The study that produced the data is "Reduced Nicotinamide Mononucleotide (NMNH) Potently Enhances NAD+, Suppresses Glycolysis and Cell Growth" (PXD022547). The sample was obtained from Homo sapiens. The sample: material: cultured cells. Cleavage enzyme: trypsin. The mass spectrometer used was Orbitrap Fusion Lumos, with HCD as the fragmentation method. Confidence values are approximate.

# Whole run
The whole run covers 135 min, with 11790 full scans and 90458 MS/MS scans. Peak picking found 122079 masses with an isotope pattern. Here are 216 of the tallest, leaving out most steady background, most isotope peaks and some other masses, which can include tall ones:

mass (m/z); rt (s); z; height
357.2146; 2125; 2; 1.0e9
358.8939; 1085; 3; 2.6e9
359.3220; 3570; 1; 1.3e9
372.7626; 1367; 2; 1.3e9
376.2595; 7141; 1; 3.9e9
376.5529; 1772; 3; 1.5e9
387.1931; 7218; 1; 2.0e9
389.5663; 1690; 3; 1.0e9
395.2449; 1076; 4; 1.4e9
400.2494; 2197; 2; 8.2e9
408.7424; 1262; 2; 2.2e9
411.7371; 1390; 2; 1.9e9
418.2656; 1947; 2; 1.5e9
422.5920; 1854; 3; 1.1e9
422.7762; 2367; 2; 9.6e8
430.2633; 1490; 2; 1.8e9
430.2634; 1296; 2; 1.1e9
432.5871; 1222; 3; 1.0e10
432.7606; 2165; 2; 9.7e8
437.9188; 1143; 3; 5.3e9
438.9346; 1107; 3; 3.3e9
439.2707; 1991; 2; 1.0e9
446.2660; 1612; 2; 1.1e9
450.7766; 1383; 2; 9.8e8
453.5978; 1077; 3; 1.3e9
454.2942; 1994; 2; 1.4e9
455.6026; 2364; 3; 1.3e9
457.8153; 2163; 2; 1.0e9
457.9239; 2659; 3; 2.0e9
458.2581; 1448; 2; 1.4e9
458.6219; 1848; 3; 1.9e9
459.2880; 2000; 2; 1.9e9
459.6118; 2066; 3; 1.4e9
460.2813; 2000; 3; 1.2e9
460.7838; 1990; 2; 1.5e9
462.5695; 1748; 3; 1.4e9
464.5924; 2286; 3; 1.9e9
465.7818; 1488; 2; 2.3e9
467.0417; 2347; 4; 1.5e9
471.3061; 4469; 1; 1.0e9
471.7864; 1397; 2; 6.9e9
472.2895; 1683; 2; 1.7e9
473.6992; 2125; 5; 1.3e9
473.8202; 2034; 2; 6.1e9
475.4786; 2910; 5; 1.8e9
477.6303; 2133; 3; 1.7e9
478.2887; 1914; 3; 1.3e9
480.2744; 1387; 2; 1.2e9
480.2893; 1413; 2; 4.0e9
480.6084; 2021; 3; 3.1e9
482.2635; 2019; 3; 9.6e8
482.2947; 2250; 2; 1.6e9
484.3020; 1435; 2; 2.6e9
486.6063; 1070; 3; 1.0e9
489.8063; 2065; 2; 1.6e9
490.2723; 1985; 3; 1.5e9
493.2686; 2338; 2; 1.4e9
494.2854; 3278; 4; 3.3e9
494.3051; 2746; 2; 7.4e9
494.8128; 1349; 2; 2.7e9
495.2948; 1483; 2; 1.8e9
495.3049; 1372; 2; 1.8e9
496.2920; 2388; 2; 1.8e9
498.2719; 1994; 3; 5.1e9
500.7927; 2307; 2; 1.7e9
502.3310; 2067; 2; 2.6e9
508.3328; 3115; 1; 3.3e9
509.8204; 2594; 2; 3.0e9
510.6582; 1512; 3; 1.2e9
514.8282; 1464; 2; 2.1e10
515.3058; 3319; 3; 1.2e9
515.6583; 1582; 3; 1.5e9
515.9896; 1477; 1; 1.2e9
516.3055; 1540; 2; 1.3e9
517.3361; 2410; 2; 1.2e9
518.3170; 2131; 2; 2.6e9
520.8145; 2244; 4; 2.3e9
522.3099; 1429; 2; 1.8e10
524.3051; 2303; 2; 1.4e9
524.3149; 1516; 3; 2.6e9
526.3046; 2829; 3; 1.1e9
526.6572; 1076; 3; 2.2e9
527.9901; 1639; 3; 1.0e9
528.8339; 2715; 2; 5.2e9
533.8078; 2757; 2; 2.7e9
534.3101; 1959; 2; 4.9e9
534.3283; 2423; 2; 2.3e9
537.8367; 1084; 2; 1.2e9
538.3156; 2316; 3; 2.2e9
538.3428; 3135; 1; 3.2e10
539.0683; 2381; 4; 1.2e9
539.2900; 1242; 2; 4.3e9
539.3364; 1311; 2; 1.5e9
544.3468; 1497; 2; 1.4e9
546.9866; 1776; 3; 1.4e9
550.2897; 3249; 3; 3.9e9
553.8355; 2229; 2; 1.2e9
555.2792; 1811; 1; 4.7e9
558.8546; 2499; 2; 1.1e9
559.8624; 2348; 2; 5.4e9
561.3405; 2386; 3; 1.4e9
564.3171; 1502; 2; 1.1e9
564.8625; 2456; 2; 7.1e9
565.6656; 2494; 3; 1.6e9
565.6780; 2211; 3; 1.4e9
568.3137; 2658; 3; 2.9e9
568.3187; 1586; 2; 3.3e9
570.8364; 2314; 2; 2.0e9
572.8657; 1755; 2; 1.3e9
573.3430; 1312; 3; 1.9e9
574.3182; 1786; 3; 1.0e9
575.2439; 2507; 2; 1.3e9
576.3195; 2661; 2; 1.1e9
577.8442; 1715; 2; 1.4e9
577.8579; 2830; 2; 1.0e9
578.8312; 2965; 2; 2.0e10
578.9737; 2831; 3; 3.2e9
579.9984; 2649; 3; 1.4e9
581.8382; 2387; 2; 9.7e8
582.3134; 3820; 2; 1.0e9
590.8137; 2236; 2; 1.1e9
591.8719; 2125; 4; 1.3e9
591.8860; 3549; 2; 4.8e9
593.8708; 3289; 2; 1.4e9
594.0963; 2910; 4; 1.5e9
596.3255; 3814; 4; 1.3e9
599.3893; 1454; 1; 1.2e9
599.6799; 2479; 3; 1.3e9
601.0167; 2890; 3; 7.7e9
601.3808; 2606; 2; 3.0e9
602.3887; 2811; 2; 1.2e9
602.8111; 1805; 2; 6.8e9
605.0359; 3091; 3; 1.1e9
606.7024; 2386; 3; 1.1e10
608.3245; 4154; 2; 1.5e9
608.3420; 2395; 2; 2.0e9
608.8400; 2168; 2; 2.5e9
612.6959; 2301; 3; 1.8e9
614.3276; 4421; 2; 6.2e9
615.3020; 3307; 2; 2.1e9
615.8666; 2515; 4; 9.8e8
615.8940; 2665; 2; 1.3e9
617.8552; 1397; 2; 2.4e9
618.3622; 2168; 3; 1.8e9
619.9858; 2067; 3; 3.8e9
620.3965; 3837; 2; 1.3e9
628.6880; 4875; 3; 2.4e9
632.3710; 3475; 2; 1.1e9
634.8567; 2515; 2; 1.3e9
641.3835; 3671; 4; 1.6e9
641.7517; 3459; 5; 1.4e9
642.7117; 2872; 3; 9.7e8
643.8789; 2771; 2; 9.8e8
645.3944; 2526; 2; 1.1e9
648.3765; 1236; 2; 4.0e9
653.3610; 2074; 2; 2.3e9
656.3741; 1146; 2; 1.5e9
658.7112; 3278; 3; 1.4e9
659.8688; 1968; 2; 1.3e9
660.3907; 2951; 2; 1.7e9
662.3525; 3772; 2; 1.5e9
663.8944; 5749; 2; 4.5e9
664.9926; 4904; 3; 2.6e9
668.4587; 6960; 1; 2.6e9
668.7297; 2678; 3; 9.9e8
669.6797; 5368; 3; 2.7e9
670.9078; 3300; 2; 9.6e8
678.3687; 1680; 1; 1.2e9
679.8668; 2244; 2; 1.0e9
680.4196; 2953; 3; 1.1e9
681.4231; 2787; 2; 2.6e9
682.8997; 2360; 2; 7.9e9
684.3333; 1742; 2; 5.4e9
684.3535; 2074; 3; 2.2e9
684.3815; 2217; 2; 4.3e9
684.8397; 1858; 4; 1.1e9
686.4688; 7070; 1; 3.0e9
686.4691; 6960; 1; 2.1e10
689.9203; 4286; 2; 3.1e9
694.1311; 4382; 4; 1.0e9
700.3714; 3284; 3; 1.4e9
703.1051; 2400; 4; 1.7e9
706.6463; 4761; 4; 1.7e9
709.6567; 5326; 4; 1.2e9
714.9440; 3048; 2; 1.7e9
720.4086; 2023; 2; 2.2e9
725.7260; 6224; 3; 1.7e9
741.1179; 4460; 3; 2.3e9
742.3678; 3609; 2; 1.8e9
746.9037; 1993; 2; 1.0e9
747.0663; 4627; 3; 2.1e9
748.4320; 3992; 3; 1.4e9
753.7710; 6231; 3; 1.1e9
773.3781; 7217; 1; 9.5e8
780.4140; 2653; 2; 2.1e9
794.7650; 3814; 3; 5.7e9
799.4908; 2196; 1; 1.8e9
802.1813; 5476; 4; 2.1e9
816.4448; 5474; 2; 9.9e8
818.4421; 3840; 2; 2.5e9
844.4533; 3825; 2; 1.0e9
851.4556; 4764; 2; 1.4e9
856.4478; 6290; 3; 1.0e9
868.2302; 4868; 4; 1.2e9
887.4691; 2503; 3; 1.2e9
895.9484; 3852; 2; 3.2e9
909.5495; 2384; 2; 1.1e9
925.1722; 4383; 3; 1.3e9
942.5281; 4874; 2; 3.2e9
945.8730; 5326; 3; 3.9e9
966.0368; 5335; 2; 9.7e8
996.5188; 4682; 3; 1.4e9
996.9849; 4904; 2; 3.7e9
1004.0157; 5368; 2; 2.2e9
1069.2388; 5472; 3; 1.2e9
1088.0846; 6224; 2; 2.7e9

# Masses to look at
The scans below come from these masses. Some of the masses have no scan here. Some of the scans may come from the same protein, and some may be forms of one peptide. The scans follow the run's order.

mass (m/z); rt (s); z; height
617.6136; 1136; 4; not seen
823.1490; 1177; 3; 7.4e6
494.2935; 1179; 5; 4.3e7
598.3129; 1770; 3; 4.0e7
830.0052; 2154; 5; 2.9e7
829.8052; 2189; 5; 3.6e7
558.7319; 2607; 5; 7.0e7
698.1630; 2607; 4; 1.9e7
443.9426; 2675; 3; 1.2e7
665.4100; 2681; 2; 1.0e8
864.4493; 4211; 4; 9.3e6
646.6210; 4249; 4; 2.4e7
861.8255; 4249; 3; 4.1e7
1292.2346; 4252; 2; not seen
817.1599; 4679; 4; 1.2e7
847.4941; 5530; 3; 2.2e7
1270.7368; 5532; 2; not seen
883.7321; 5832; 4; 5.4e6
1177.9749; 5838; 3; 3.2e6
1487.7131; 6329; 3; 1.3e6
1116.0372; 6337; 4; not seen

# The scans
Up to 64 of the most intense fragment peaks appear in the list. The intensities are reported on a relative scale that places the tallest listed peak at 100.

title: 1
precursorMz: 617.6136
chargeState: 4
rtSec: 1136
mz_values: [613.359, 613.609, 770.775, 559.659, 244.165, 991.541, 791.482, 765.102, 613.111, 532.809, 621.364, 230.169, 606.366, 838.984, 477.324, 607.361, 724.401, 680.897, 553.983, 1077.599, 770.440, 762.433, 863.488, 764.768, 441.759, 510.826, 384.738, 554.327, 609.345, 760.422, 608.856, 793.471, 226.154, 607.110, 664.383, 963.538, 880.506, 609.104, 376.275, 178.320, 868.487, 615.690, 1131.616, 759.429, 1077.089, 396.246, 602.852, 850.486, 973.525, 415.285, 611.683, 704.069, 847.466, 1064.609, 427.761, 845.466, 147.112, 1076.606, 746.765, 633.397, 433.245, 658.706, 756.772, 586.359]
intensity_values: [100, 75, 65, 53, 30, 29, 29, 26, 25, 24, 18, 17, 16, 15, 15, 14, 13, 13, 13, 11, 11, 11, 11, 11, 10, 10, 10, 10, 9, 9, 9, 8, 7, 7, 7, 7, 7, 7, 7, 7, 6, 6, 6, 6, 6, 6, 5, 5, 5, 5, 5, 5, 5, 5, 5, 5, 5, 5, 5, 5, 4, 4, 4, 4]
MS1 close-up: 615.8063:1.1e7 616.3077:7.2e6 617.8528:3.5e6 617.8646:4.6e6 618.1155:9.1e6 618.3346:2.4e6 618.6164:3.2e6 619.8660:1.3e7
Best candidate: RRPENPK[TMT6plex]PQDGK[TMT6plex]ETK[TMT6plex] (85%)
Assignments: 376.28 y1, 477.32 y2, 606.37 y3, 510.83 y5(2+), 680.90 y8(2+), 554.33 b7(2+), 724.40 b10(2+), 621.36 b12(3+), 664.38 b13(3+), 613.11 precursor-H2O(4+), 613.36 precursor-NH3(4+), 230.17 tag ion, 613.61 precursor-NH3(4+) 13C

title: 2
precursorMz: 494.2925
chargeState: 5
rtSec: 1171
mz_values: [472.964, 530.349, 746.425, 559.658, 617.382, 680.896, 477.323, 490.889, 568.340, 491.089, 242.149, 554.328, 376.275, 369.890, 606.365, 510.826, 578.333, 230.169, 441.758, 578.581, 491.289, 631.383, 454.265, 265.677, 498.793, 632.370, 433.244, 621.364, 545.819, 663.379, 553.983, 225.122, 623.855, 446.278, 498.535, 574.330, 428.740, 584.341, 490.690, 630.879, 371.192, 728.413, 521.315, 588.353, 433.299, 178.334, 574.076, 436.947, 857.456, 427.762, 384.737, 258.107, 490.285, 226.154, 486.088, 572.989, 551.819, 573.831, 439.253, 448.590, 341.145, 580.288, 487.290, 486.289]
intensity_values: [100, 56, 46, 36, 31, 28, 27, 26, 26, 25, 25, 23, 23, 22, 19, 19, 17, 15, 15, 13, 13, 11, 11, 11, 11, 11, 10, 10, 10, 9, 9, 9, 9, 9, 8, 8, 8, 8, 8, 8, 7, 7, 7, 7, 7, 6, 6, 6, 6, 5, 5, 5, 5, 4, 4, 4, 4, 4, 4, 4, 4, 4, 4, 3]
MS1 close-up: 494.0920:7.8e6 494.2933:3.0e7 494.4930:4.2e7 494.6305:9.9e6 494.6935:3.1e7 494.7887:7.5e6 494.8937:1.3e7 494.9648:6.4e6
Same neutral mass as scan 1, in a different charge state. The peaks in common include that scan's b7(2+), b12(3+), y1, y2, y3, y5(2+) and y8(2+).
Best candidate: RRPENPK[TMT6plex]PQDGK[TMT6plex]ETK[TMT6plex] (99%)
Assignments: 376.28 y1, 477.32 y2, 606.37 y3, 510.83 y5(2+), 568.34 y6(2+), 632.37 y7(2+), 680.90 y8(2+), 454.27 y8(3+), 554.33 b7(2+), 369.89 b7(3+), 621.36 b12(3+), 588.35 y3-H2O, 623.86 y7-NH3(2+), 545.82 b7-NH3(2+), 490.69 precursor-H2O(5+), 490.89 precursor-NH3(5+), 341.15 internal PEN, 230.17 tag ion, 491.09 precursor-NH3(5+) 13C, 491.29 precursor-NH3(5+) 13C2

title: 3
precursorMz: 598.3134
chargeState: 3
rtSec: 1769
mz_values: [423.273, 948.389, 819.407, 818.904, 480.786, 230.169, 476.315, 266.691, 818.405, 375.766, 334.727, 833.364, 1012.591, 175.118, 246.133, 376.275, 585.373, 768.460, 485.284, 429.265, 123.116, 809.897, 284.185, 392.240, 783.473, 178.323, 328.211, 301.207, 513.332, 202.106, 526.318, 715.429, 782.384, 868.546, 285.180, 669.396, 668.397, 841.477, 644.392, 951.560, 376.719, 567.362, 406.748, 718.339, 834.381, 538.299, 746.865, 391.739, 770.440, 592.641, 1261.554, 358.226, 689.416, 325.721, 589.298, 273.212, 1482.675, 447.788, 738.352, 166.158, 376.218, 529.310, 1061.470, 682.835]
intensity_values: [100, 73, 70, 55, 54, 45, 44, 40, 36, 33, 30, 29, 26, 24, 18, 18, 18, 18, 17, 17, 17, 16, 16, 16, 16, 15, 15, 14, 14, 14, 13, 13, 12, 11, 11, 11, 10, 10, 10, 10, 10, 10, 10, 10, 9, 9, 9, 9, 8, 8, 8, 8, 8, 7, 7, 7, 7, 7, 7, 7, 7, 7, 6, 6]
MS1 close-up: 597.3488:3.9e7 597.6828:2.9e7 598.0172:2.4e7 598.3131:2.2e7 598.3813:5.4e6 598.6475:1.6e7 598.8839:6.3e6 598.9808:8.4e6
Best candidate: [TMT6plex]-AQC[Carbamidomethyl]EDDLAEK[TMT6plex]R (99%)
Assignments: 175.12 y1, 266.69 y2(2+), 423.27 y5(2+), 480.79 y6(2+), 538.30 y7(2+), 682.84 y9(2+), 746.87 y10(2+), 301.21 b1, 429.27 b2, 589.30 b3, 718.34 b4, 833.36 b5, 948.39 b6, 1061.47 b7, 1261.55 b9, 644.39 y3-NH3, 715.43 y4-NH3, 738.35 y10-NH3(2+), 273.21 a1, 592.64 precursor-NH3(3+), 230.17 tag ion

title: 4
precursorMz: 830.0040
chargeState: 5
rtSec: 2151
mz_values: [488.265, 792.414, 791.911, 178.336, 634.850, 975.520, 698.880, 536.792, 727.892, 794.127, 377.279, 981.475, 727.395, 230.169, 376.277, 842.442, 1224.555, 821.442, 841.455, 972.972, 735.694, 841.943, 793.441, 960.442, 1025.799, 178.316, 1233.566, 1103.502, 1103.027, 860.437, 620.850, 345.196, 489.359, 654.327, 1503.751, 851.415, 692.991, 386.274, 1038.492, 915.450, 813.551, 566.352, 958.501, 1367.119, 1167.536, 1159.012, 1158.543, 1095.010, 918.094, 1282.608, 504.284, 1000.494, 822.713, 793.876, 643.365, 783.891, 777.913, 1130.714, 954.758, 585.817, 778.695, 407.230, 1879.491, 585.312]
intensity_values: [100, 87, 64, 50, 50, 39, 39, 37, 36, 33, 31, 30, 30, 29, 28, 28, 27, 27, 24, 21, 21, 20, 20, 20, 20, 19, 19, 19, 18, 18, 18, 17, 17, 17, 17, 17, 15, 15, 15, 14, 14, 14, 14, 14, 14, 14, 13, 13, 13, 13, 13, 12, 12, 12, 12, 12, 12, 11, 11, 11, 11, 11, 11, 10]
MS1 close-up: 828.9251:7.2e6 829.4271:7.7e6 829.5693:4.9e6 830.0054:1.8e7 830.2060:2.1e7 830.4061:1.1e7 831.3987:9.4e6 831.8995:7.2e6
Best candidate: [TMT6plex]-RPQYSNPPVQGEVMEGADNQGAGEQGRPVRQN[Deamidated]MYR (30%); or [TMT6plex]-RPQYSNPPVQGEVMEGADN[Deamidated]QGAGEQGRPVRQNMYR (25%); or [TMT6plex]-RPQYSNPPVQGEVMEGADNQGAGEQ[Deamidated]GRPVRQNMYR (10%); or [TMT6plex]-RPQYSNPPVQGEVMEGADNQGAGEQGRPVRQ[Deamidated]NMYR (10%)
Assignments (first sequence): 860.44 y15(2+), 981.48 y17(2+), 692.99 y18(3+), 1103.03 y20(2+), 1167.54 y21(2+), 778.70 y21(3+), 1282.61 y23(2+), 386.27 b1, 975.52 b6, 488.27 b6(2+), 536.79 b7(2+), 585.31 b8(2+), 634.85 b9(2+), 698.88 b10(2+), 727.40 b11(2+), 791.91 b12(2+), 841.46 b13(2+), 851.42 y15-H2O(2+), 915.45 y16-H2O(2+), 972.97 y17-NH3(2+), 1158.54 y21-H2O(2+), 1159.01 y21-NH3(2+), 1224.56 y22-NH3(2+), 1367.12 y25-NH3(2+), 958.50 b6-NH3, 1233.57 b21-H2O(2+), 230.17 tag ion, 585.82 b8(2+) 13C, 727.89 b11(2+) 13C, 792.41 b12(2+) 13C

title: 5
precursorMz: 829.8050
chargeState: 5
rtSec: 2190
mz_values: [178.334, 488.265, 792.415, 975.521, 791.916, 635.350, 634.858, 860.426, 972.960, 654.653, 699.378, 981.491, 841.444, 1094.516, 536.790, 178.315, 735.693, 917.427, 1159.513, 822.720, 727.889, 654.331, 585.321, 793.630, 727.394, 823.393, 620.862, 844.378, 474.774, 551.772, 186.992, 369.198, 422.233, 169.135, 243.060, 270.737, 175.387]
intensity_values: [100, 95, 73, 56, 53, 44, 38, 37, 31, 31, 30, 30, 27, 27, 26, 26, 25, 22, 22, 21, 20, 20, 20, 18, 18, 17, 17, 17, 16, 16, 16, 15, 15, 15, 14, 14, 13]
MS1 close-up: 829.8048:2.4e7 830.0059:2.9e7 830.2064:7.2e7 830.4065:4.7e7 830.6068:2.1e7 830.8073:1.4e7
Best candidate: [TMT6plex]-RPQYSNPPVQGEVMEGADNQGAGEQGRPVRQNMYR (60%)
Assignments: 654.33 y17(3+), 975.52 b6, 488.27 b6(2+), 536.79 b7(2+), 585.32 b8(2+), 634.86 b9(2+), 727.39 b11(2+), 791.92 b12(2+), 841.44 b13(2+), 422.23 b5-H2O(2+), 727.89 b11(2+) 13C, 792.42 b12(2+) 13C

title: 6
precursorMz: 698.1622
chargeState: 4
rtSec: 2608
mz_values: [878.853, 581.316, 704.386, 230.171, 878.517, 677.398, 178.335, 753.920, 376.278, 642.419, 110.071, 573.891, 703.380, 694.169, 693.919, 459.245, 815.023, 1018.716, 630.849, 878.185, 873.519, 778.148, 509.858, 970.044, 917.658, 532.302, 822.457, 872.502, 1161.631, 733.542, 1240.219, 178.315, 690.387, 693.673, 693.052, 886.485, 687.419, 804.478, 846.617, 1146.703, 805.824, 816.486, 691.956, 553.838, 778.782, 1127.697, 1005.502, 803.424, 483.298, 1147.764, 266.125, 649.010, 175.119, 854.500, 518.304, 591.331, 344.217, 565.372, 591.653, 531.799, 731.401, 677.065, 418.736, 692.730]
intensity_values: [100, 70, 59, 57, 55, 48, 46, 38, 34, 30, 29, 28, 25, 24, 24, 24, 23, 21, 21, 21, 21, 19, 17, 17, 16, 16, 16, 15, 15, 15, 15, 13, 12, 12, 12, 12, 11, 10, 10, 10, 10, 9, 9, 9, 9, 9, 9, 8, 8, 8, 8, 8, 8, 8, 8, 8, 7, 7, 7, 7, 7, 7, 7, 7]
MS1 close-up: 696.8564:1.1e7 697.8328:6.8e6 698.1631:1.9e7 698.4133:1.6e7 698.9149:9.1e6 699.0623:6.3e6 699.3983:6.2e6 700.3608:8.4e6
Best candidate: [TMT6plex]-NDTK[TMT6plex]EDVFVHQTAIK[TMT6plex]K[TMT6plex] (99%)
Assignments: 376.28 y1, 733.54 y2, 846.62 y3, 917.66 y4, 1018.72 y5, 509.86 y5(2+), 573.89 y6(2+), 642.42 y7(2+), 691.96 y8(2+), 815.02 y10(2+), 344.22 b1, 459.25 b2, 1161.63 b6, 581.32 b6(2+), 630.85 b7(2+), 704.39 b8(2+), 753.92 b9(2+), 822.46 b10(2+), 886.49 b11(2+), 591.33 b11(3+), 565.37 y6-NH3(2+), 532.30 a3, 693.67 precursor-H2O(4+), 693.92 precursor-NH3(4+), 266.13 internal HQ, 110.07 H immonium, 230.17 tag ion, 694.17 precursor-NH3(4+) 13C

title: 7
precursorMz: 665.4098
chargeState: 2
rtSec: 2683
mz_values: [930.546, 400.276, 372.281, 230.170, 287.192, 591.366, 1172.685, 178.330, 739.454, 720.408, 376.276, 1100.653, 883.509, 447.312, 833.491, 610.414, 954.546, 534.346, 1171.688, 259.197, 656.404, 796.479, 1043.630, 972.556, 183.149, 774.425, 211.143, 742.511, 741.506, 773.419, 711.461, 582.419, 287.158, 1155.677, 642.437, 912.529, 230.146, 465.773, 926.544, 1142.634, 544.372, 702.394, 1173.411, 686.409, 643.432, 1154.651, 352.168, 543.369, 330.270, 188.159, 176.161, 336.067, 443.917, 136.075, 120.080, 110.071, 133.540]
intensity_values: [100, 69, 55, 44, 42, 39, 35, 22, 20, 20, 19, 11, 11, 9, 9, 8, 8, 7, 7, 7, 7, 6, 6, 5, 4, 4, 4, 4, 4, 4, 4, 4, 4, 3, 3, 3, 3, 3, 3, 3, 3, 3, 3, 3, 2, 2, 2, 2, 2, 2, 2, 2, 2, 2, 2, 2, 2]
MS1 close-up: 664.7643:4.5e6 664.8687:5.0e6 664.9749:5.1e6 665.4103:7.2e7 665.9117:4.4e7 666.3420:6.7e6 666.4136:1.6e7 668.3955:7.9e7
Best candidate: [TMT6plex]-GLPLEGSAK[TMT6plex] (99%)
Assignments: 376.28 y1, 447.31 y2, 534.35 y3, 591.37 y4, 720.41 y5, 833.49 y6, 930.55 y7, 465.77 y7(2+), 1043.63 y8, 287.19 b1, 400.28 b2, 610.41 b4, 739.45 b5, 796.48 b6, 883.51 b7, 954.55 b8, 702.39 y5-H2O, 912.53 y7-H2O, 259.20 a1, 372.28 a2, 582.42 a4, 711.46 a5, 926.54 a8, 656.40 precursor-H2O(2+), 183.15 internal LP-CO, 211.14 internal LP, 230.17 tag ion

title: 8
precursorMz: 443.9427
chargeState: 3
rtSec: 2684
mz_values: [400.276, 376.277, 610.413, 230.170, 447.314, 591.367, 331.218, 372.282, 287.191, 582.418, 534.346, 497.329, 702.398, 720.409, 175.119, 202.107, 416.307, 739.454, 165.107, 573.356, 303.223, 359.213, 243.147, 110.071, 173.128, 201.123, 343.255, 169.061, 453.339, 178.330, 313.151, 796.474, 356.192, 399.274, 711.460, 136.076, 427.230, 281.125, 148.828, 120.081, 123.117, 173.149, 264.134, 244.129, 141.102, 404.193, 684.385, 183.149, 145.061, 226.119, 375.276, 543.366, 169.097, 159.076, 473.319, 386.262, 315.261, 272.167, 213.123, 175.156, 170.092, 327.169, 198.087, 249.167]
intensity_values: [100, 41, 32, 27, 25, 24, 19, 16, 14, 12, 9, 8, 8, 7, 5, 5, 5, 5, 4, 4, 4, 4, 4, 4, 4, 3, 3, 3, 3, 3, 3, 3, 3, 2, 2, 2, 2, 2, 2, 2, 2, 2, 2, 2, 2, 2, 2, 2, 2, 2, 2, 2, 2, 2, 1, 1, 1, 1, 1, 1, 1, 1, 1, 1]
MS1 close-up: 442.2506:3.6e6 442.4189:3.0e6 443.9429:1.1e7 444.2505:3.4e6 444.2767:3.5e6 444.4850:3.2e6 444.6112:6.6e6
Same neutral mass as scan 7, at another charge and at about the same time. Recurring here: that scan's b4, b5, b6, y1, y2, y3, y4 and y5.
Best candidate: [TMT6plex]-GLPLEGSAK[TMT6plex] (99%)
Assignments: 376.28 y1, 447.31 y2, 534.35 y3, 591.37 y4, 720.41 y5, 287.19 b1, 400.28 b2, 497.33 b3, 610.41 b4, 739.45 b5, 796.47 b6, 573.36 y4-H2O, 702.40 y5-H2O, 372.28 a2, 582.42 a4, 711.46 a5, 145.06 internal GS, 159.08 internal SA, 230.17 tag ion

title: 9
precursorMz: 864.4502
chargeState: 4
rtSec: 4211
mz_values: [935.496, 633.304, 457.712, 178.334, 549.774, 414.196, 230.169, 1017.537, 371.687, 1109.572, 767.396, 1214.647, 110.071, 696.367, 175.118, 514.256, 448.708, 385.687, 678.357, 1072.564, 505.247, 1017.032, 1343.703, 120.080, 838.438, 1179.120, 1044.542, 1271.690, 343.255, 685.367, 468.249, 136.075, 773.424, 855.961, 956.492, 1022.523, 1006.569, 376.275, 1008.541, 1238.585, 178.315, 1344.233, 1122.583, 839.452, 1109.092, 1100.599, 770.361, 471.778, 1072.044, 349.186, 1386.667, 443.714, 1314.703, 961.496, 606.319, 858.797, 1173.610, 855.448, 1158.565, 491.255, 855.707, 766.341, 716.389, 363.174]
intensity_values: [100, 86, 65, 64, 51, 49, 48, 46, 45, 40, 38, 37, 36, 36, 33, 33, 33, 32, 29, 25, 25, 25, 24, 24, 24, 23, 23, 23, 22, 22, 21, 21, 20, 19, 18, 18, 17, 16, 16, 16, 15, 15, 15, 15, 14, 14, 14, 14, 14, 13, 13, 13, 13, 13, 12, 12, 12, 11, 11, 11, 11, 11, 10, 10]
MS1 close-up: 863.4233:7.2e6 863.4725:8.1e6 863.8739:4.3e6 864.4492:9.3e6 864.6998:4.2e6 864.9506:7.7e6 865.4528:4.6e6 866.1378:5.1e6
Best candidate: [TMT6plex]-SSNDHGSLALTPRPQLELAESSPAASFLSSR (99%)
Assignments: 175.12 y1, 349.19 y3, 696.37 y6, 767.40 y7, 838.44 y8, 935.50 y9, 468.25 y9(2+), 1022.52 y10, 1109.57 y11, 1238.59 y12, 1072.04 y20(2+), 1122.58 y21(2+), 1179.12 y22(2+), 1214.65 y23(2+), 1314.70 y25(2+), 633.30 b4, 770.36 b5, 385.69 b5(2+), 414.20 b6(2+), 457.71 b7(2+), 514.26 b8(2+), 549.77 b9(2+), 606.32 b10(2+), 1017.03 b17(2+), 678.36 b17(3+), 1109.09 b19(2+), 1173.61 b20(2+), 448.71 b7-H2O(2+), 505.25 b8-H2O(2+), 110.07 H immonium, 120.08 F immonium, 230.17 tag ion, 1017.54 b17(2+) 13C

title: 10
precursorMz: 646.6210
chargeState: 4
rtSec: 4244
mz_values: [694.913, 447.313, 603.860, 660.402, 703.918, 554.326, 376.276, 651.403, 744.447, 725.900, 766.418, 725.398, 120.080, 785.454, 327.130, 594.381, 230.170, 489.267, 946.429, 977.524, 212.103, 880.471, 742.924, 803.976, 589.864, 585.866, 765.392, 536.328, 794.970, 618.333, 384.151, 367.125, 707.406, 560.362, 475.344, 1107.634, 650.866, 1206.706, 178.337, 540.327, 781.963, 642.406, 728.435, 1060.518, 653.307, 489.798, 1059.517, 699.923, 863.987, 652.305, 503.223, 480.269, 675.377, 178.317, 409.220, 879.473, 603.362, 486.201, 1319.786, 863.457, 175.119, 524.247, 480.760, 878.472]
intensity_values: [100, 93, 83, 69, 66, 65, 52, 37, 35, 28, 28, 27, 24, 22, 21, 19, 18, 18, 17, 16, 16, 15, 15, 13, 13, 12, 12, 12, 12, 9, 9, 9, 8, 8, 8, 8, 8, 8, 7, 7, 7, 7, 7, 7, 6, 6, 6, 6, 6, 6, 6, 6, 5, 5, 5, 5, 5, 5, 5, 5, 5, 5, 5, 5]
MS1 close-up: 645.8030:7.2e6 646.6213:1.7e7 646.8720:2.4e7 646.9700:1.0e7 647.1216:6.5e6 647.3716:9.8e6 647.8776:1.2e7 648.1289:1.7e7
Best candidate: [TMT6plex]-K[TMT6plex]VYEEVLSVTPNDGFAK[TMT6plex] (99%)
Assignments: 376.28 y1, 447.31 y2, 594.38 y3, 651.40 y4, 880.47 y6, 977.52 y7, 489.27 y7(2+), 554.33 b5(2+), 1206.71 b6, 603.86 b6(2+), 1319.79 b7, 660.40 b7(2+), 703.92 b8(2+), 803.98 b10(2+), 694.91 b8-H2O(2+), 744.45 b9-H2O(2+), 794.97 b10-H2O(2+), 212.10 internal PN, 327.13 internal PND, 384.15 internal PNDG, 120.08 F immonium, 230.17 tag ion
Likely interfering peptide: [TMT6plex]-QQSEEDLLLQDFSR (3+), giving 175.12 y1, 409.22 y3, 524.25 y4, 652.31 y5, 765.39 y6, 878.47 y7, 946.43 b6, 1059.52 b7

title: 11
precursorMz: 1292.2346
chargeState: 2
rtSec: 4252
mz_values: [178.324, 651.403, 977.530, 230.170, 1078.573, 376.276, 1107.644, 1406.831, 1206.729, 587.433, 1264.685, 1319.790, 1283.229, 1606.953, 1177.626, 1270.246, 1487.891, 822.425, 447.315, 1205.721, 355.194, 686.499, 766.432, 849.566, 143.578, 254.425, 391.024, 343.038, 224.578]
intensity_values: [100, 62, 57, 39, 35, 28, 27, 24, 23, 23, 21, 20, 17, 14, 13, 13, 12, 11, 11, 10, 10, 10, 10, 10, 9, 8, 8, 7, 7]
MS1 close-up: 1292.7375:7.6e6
The same neutral mass as scan 10, at another charge and at about the same time. Recurring here: scan 10's b6, b7, y1, y2, y4 and y7.
Best candidate: [TMT6plex]-K[TMT6plex]VYEEVLSVTPNDGFAK[TMT6plex] (99%)
Assignments: 376.28 y1, 447.32 y2, 651.40 y4, 766.43 y5, 977.53 y7, 1078.57 y8, 1177.63 y9, 1264.69 y10, 587.43 b1, 686.50 b2, 849.57 b3, 1107.64 b5, 1206.73 b6, 1319.79 b7, 1406.83 b8, 1606.95 b10, 1487.89 b9-H2O, 1283.23 precursor-H2O(2+), 230.17 tag ion

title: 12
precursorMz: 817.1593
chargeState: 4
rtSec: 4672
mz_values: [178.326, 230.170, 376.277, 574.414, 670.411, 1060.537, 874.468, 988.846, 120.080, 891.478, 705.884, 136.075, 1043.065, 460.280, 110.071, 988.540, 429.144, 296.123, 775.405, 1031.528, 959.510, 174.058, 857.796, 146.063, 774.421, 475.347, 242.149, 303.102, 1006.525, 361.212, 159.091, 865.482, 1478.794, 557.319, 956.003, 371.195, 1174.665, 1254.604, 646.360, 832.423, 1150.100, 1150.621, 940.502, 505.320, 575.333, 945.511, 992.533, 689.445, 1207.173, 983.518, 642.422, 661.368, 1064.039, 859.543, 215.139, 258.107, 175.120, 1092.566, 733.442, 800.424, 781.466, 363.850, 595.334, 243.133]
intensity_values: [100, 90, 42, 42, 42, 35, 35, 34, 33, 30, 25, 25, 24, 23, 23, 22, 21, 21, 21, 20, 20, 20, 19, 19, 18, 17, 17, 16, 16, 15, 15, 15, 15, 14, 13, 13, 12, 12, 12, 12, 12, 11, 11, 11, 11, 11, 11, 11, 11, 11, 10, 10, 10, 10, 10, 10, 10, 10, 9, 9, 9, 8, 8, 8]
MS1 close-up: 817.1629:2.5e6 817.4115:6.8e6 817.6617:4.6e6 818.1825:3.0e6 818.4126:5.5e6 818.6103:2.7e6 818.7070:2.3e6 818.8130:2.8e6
Best candidate: [Acetyl]-MESGFTSK[TMT6plex]DTYLSHFNPRDYLEK[TMT6plex] (99%)
Assignments: 376.28 y1, 505.32 y2, 781.47 y4, 575.33 y7(2+), 705.88 y9(2+), 774.42 y10(2+), 874.47 y12(2+), 956.00 y13(2+), 1006.53 y14(2+), 1064.04 y15(2+), 857.80 y17(3+), 891.48 y18(3+), 940.50 y19(3+), 959.51 y20(3+), 1031.53 y22(3+), 174.06 b1, 303.10 b2, 1254.60 b9, 865.48 y12-H2O(2+), 429.14 b4-H2O, 146.06 a1, 110.07 H immonium, 120.08 F immonium, 136.08 Y immonium, 230.17 tag ion

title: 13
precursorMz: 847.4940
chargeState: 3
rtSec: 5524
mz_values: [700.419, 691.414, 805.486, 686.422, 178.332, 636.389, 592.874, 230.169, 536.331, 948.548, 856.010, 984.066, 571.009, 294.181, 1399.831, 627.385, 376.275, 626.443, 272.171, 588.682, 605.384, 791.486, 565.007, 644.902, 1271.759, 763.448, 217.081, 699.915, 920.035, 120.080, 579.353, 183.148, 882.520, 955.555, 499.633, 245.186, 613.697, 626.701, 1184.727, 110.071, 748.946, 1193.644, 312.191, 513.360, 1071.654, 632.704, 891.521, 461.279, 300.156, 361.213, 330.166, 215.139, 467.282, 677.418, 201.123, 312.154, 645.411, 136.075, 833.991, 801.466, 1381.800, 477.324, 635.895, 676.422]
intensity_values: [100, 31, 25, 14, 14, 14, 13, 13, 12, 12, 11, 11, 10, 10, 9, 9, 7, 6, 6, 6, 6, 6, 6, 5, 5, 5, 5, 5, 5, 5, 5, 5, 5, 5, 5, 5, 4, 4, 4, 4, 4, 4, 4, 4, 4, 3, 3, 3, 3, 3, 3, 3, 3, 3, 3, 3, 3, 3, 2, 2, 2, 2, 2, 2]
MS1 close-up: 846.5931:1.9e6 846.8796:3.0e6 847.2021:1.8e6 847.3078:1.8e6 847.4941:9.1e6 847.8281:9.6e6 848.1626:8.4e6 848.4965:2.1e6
Best candidate: [TMT6plex]-GK[TMT6plex]VQAELSQPLTAGGAISELL (99%)
Assignments: 245.19 y2, 1071.65 b6, 536.33 b6(2+), 1184.73 b7, 592.87 b7(2+), 1271.76 b8, 636.39 b8(2+), 1399.83 b9, 700.42 b9(2+), 748.95 b10(2+), 805.49 b11(2+), 856.01 b12(2+), 891.52 b13(2+), 920.04 b14(2+), 948.55 b15(2+), 984.07 b16(2+), 626.44 b2-H2O, 627.39 b8-H2O(2+), 1381.80 b9-H2O, 691.41 b9-H2O(2+), 882.52 b13-H2O(2+), 201.12 internal LS, 215.14 internal LT, 217.08 internal SE, 294.18 internal PLT-H2O, 312.15 internal ELS-H2O, 312.19 internal PLT, 330.17 internal ELS, 230.17 tag ion

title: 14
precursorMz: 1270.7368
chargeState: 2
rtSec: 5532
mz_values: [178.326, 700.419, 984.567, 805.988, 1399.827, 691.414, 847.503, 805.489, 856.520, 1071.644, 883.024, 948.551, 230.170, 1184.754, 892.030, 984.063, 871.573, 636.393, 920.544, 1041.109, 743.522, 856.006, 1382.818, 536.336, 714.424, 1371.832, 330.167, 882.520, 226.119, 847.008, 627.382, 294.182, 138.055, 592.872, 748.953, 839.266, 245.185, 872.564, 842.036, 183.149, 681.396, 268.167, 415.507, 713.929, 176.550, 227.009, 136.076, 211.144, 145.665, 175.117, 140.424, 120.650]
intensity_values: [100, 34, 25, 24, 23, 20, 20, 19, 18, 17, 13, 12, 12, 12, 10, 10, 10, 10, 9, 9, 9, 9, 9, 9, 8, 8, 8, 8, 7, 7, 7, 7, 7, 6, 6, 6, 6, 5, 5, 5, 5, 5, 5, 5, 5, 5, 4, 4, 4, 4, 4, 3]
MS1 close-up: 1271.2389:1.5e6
The same neutral mass as scan 13, in a different charge state and at about the same time. Shared peaks include that scan's b7, b9, b10(2+), b11(2+), b12(2+), b15(2+), b16(2+) and y2.
Best candidate: [TMT6plex]-GK[TMT6plex]VQAELSQPLTAGGAISELL (99%)
Assignments: 245.19 y2, 743.52 b3, 871.57 b4, 1071.64 b6, 1184.75 b7, 1399.83 b9, 748.95 b10(2+), 805.49 b11(2+), 856.01 b12(2+), 948.55 b15(2+), 984.06 b16(2+), 627.38 y6-H2O, 1382.82 b9-NH3, 847.01 b12-H2O(2+), 847.50 b12-NH3(2+), 882.52 b13-H2O(2+), 883.02 b13-NH3(2+), 1371.83 a9, 330.17 internal ELS, 230.17 tag ion, 805.99 b11(2+) 13C

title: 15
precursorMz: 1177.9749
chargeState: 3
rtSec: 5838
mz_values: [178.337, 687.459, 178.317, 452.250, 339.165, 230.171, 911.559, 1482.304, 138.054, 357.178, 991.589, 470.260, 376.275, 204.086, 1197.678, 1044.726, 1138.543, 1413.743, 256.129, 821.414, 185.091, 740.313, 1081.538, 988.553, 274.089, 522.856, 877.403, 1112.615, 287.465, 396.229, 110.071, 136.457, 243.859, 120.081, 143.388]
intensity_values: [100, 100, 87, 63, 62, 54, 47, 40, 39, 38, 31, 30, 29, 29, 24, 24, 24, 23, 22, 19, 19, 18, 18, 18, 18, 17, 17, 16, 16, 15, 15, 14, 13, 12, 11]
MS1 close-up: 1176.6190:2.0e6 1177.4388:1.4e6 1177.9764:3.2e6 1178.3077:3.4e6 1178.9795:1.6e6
Best candidate: [Acetyl]-AAATIVHDTSEAVELC[Carbamidomethyl]PAYGLYLK[TMT6plex]PITK[TMT6plex] (90%)
Assignments: 376.28 y1, 687.46 y4, 1044.73 y5, 522.86 y5(2+), 911.56 y12(2+), 991.59 y13(2+), 1197.68 y17(2+), 1482.30 y22(2+), 185.09 b2, 256.13 b3, 357.18 b4, 470.26 b5, 821.41 b8, 1138.54 b11, 339.17 b4-H2O, 452.25 b5-H2O, 110.07 H immonium, 230.17 tag ion

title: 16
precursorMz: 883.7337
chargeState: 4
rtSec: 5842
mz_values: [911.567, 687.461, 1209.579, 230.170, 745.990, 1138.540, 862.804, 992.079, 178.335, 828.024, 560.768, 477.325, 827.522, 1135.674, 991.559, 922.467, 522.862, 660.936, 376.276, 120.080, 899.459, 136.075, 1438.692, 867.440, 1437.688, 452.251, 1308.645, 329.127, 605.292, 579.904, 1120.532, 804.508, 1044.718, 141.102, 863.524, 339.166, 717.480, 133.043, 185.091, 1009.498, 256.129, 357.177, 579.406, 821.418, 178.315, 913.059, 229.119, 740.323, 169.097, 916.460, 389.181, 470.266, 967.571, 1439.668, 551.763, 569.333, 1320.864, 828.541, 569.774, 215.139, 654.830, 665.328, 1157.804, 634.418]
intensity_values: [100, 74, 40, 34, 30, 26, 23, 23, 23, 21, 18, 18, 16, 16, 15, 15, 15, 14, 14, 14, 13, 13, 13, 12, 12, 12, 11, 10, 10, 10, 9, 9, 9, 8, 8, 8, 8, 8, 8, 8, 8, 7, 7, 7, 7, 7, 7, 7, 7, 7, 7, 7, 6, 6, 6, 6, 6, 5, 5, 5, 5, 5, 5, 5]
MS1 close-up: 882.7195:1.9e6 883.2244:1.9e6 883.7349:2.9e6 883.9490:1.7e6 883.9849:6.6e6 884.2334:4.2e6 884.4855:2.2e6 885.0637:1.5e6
Same neutral mass as scan 15, at another charge and at about the same time. Recurring here: scan 15's b5, b8, b11, y1, y4, y5, y5(2+) and y12(2+).
Best candidate: [Acetyl]-AAATIVHDTSEAVELC[Carbamidomethyl]PAYGLYLK[TMT6plex]PITK[TMT6plex] (99%)
Assignments: 376.28 y1, 477.33 y2, 687.46 y4, 1044.72 y5, 522.86 y5(2+), 1157.80 y6, 579.41 y6(2+), 1320.86 y7, 660.94 y7(2+), 717.48 y8(2+), 745.99 y9(2+), 827.52 y10(2+), 911.57 y12(2+), 185.09 b2, 256.13 b3, 357.18 b4, 470.27 b5, 569.33 b6, 821.42 b8, 922.47 b9, 1009.50 b10, 1138.54 b11, 569.77 b11(2+), 1209.58 b12, 605.29 b12(2+), 1308.65 b13, 654.83 b13(2+), 1437.69 b14, 339.17 b4-H2O, 452.25 b5-H2O, 1120.53 b11-H2O, 560.77 b11-H2O(2+), 141.10 internal PA-CO, 169.10 internal PA, 215.14 internal TI, 229.12 internal VE, 329.13 internal C[Carbamidomethyl]PA, 389.18 internal PAYG, 634.42 internal YLK[TMT6plex], 665.33 internal PAYGLY, 133.04 C(cam) immonium, 136.08 Y immonium, 230.17 tag ion, 579.90 y6(2+) 13C, 828.02 y10(2+) 13C, 1438.69 b14 13C

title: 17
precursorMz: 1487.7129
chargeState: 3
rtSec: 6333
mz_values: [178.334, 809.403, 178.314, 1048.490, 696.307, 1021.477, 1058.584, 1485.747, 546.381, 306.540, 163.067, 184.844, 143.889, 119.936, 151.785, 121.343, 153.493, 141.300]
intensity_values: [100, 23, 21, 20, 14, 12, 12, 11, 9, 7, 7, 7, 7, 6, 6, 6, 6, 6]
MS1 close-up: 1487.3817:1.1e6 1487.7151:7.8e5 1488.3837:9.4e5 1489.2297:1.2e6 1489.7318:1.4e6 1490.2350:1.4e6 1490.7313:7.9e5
Best candidate: [TMT6plex]-C[Carbamidomethyl]DVTQSQPLGAVPLPPADC[Carbamidomethyl]VLSTLC[Carbamidomethyl]LDAAC[Carbamidomethyl]PDLPTYC[Carbamidomethyl]R selected as M+1 (60%)
Assignments: 696.31 y5, 809.40 y6, 1021.48 y8, 1048.49 b7, 1485.75 b12

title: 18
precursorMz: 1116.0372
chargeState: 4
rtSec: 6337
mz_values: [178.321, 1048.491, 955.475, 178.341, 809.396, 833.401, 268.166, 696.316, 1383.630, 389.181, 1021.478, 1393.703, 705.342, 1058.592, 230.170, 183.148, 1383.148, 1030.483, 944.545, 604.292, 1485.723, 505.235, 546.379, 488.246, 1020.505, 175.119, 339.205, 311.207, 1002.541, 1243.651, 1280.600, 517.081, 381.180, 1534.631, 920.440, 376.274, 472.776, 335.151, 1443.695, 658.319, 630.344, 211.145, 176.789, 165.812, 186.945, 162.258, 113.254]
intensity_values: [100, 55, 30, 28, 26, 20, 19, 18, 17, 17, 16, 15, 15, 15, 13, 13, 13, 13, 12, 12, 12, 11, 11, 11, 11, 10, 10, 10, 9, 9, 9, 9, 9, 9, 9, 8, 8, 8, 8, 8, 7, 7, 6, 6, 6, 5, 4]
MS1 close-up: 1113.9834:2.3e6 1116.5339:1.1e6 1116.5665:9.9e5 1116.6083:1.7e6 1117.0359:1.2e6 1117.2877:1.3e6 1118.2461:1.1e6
Best candidate: [TMT6plex]-C[Carbamidomethyl]DVTQSQPLGAVPLPPADC[Carbamidomethyl]VLSTLC[Carbamidomethyl]LDAAC[Carbamidomethyl]PDLPTYC[Carbamidomethyl]R selected as M+1 (90%)
Assignments: 175.12 y1, 335.15 y2, 696.32 y5, 809.40 y6, 1021.48 y8, 505.24 b2, 604.29 b3, 705.34 b4, 833.40 b5, 920.44 b6, 1048.49 b7, 1030.48 b7-H2O, 1020.51 a7, 268.17 internal PLG, 339.21 internal QPL, 230.17 tag ion

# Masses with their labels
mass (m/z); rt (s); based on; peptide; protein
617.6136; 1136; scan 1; RRPENPK[TMT6plex]PQDGK[TMT6plex]ETK[TMT6plex]; YBX1
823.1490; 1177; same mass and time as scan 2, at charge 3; RRPENPK[TMT6plex]PQDGK[TMT6plex]ETK[TMT6plex]; YBX1
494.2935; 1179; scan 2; RRPENPK[TMT6plex]PQDGK[TMT6plex]ETK[TMT6plex]; YBX1
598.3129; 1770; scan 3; [TMT6plex]-AQC[Carbamidomethyl]EDDLAEK[TMT6plex]R; ASPH
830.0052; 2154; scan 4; [TMT6plex]-RPQYSNPPVQGEVMEGADNQGAGEQGRPVRQN[Deamidated]MYR (only a guess); YBX1, if the peptide is right
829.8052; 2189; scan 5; [TMT6plex]-RPQYSNPPVQGEVMEGADNQGAGEQGRPVRQNMYR (uncertain); YBX1, if the peptide is right
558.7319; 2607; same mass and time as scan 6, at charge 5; [TMT6plex]-NDTK[TMT6plex]EDVFVHQTAIK[TMT6plex]K[TMT6plex]; YBX1 (or a close relative)
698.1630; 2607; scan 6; [TMT6plex]-NDTK[TMT6plex]EDVFVHQTAIK[TMT6plex]K[TMT6plex]; YBX1 (or a close relative)
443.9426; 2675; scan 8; [TMT6plex]-GLPLEGSAK[TMT6plex]; RBBP5
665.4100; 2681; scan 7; [TMT6plex]-GLPLEGSAK[TMT6plex]; RBBP5
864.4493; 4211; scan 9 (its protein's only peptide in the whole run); [TMT6plex]-SSNDHGSLALTPRPQLELAESSPAASFLSSR; DPH2 (rests on one peptide)
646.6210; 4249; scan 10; [TMT6plex]-K[TMT6plex]VYEEVLSVTPNDGFAK[TMT6plex]; ASPH
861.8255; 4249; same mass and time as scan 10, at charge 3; [TMT6plex]-K[TMT6plex]VYEEVLSVTPNDGFAK[TMT6plex]; ASPH
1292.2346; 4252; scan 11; [TMT6plex]-K[TMT6plex]VYEEVLSVTPNDGFAK[TMT6plex]; ASPH
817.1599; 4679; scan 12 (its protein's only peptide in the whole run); [Acetyl]-MESGFTSK[TMT6plex]DTYLSHFNPRDYLEK[TMT6plex]; NNMT (rests on one peptide)
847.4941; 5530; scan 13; [TMT6plex]-GK[TMT6plex]VQAELSQPLTAGGAISELL; RBBP5
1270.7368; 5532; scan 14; [TMT6plex]-GK[TMT6plex]VQAELSQPLTAGGAISELL; RBBP5
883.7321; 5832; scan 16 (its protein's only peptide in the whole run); [Acetyl]-AAATIVHDTSEAVELC[Carbamidomethyl]PAYGLYLK[TMT6plex]PITK[TMT6plex]; AKAP17A (rests on one peptide)
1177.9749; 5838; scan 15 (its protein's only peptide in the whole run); [Acetyl]-AAATIVHDTSEAVELC[Carbamidomethyl]PAYGLYLK[TMT6plex]PITK[TMT6plex]; AKAP17A (rests on one peptide)
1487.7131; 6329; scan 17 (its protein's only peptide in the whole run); [TMT6plex]-C[Carbamidomethyl]DVTQSQPLGAVPLPPADC[Carbamidomethyl]VLSTLC[Carbamidomethyl]LDAAC[Carbamidomethyl]PDLPTYC[Carbamidomethyl]R selected as M+1 (uncertain); NNMT, if the peptide is right (rests on one peptide)
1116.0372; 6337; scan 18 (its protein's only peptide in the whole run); [TMT6plex]-C[Carbamidomethyl]DVTQSQPLGAVPLPPADC[Carbamidomethyl]VLSTLC[Carbamidomethyl]LDAAC[Carbamidomethyl]PDLPTYC[Carbamidomethyl]R selected as M+1; NNMT (rests on one peptide)

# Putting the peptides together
- Scans 1, 2 and 6: 2 peptides of Y-box-binding protein 1 (YBX1, P67809). These scans cover residues 78-93 and 290-304 of its 324 residues. 1 of the peptides could also come from a close relative. Scans 4 and 5 may belong here too.
- Scans 3, 10 and 11: 2 peptides of Aspartyl/asparaginyl beta-hydroxylase (ASPH, Q12797). These scans cover residues 382-392 and 475-491 of its 758 residues.
- Scans 7, 8, 13 and 14: 2 peptides of Retinoblastoma-binding protein 5 (RBBP5, Q15291). These scans cover residues 509-538 of its 538 residues.
- Scans 12 and 18: 2 peptides of Nicotinamide N-methyltransferase (NNMT, P40261). These scans cover residues 1-23 and 141-178 of its 264 residues. Scan 17 may belong here too.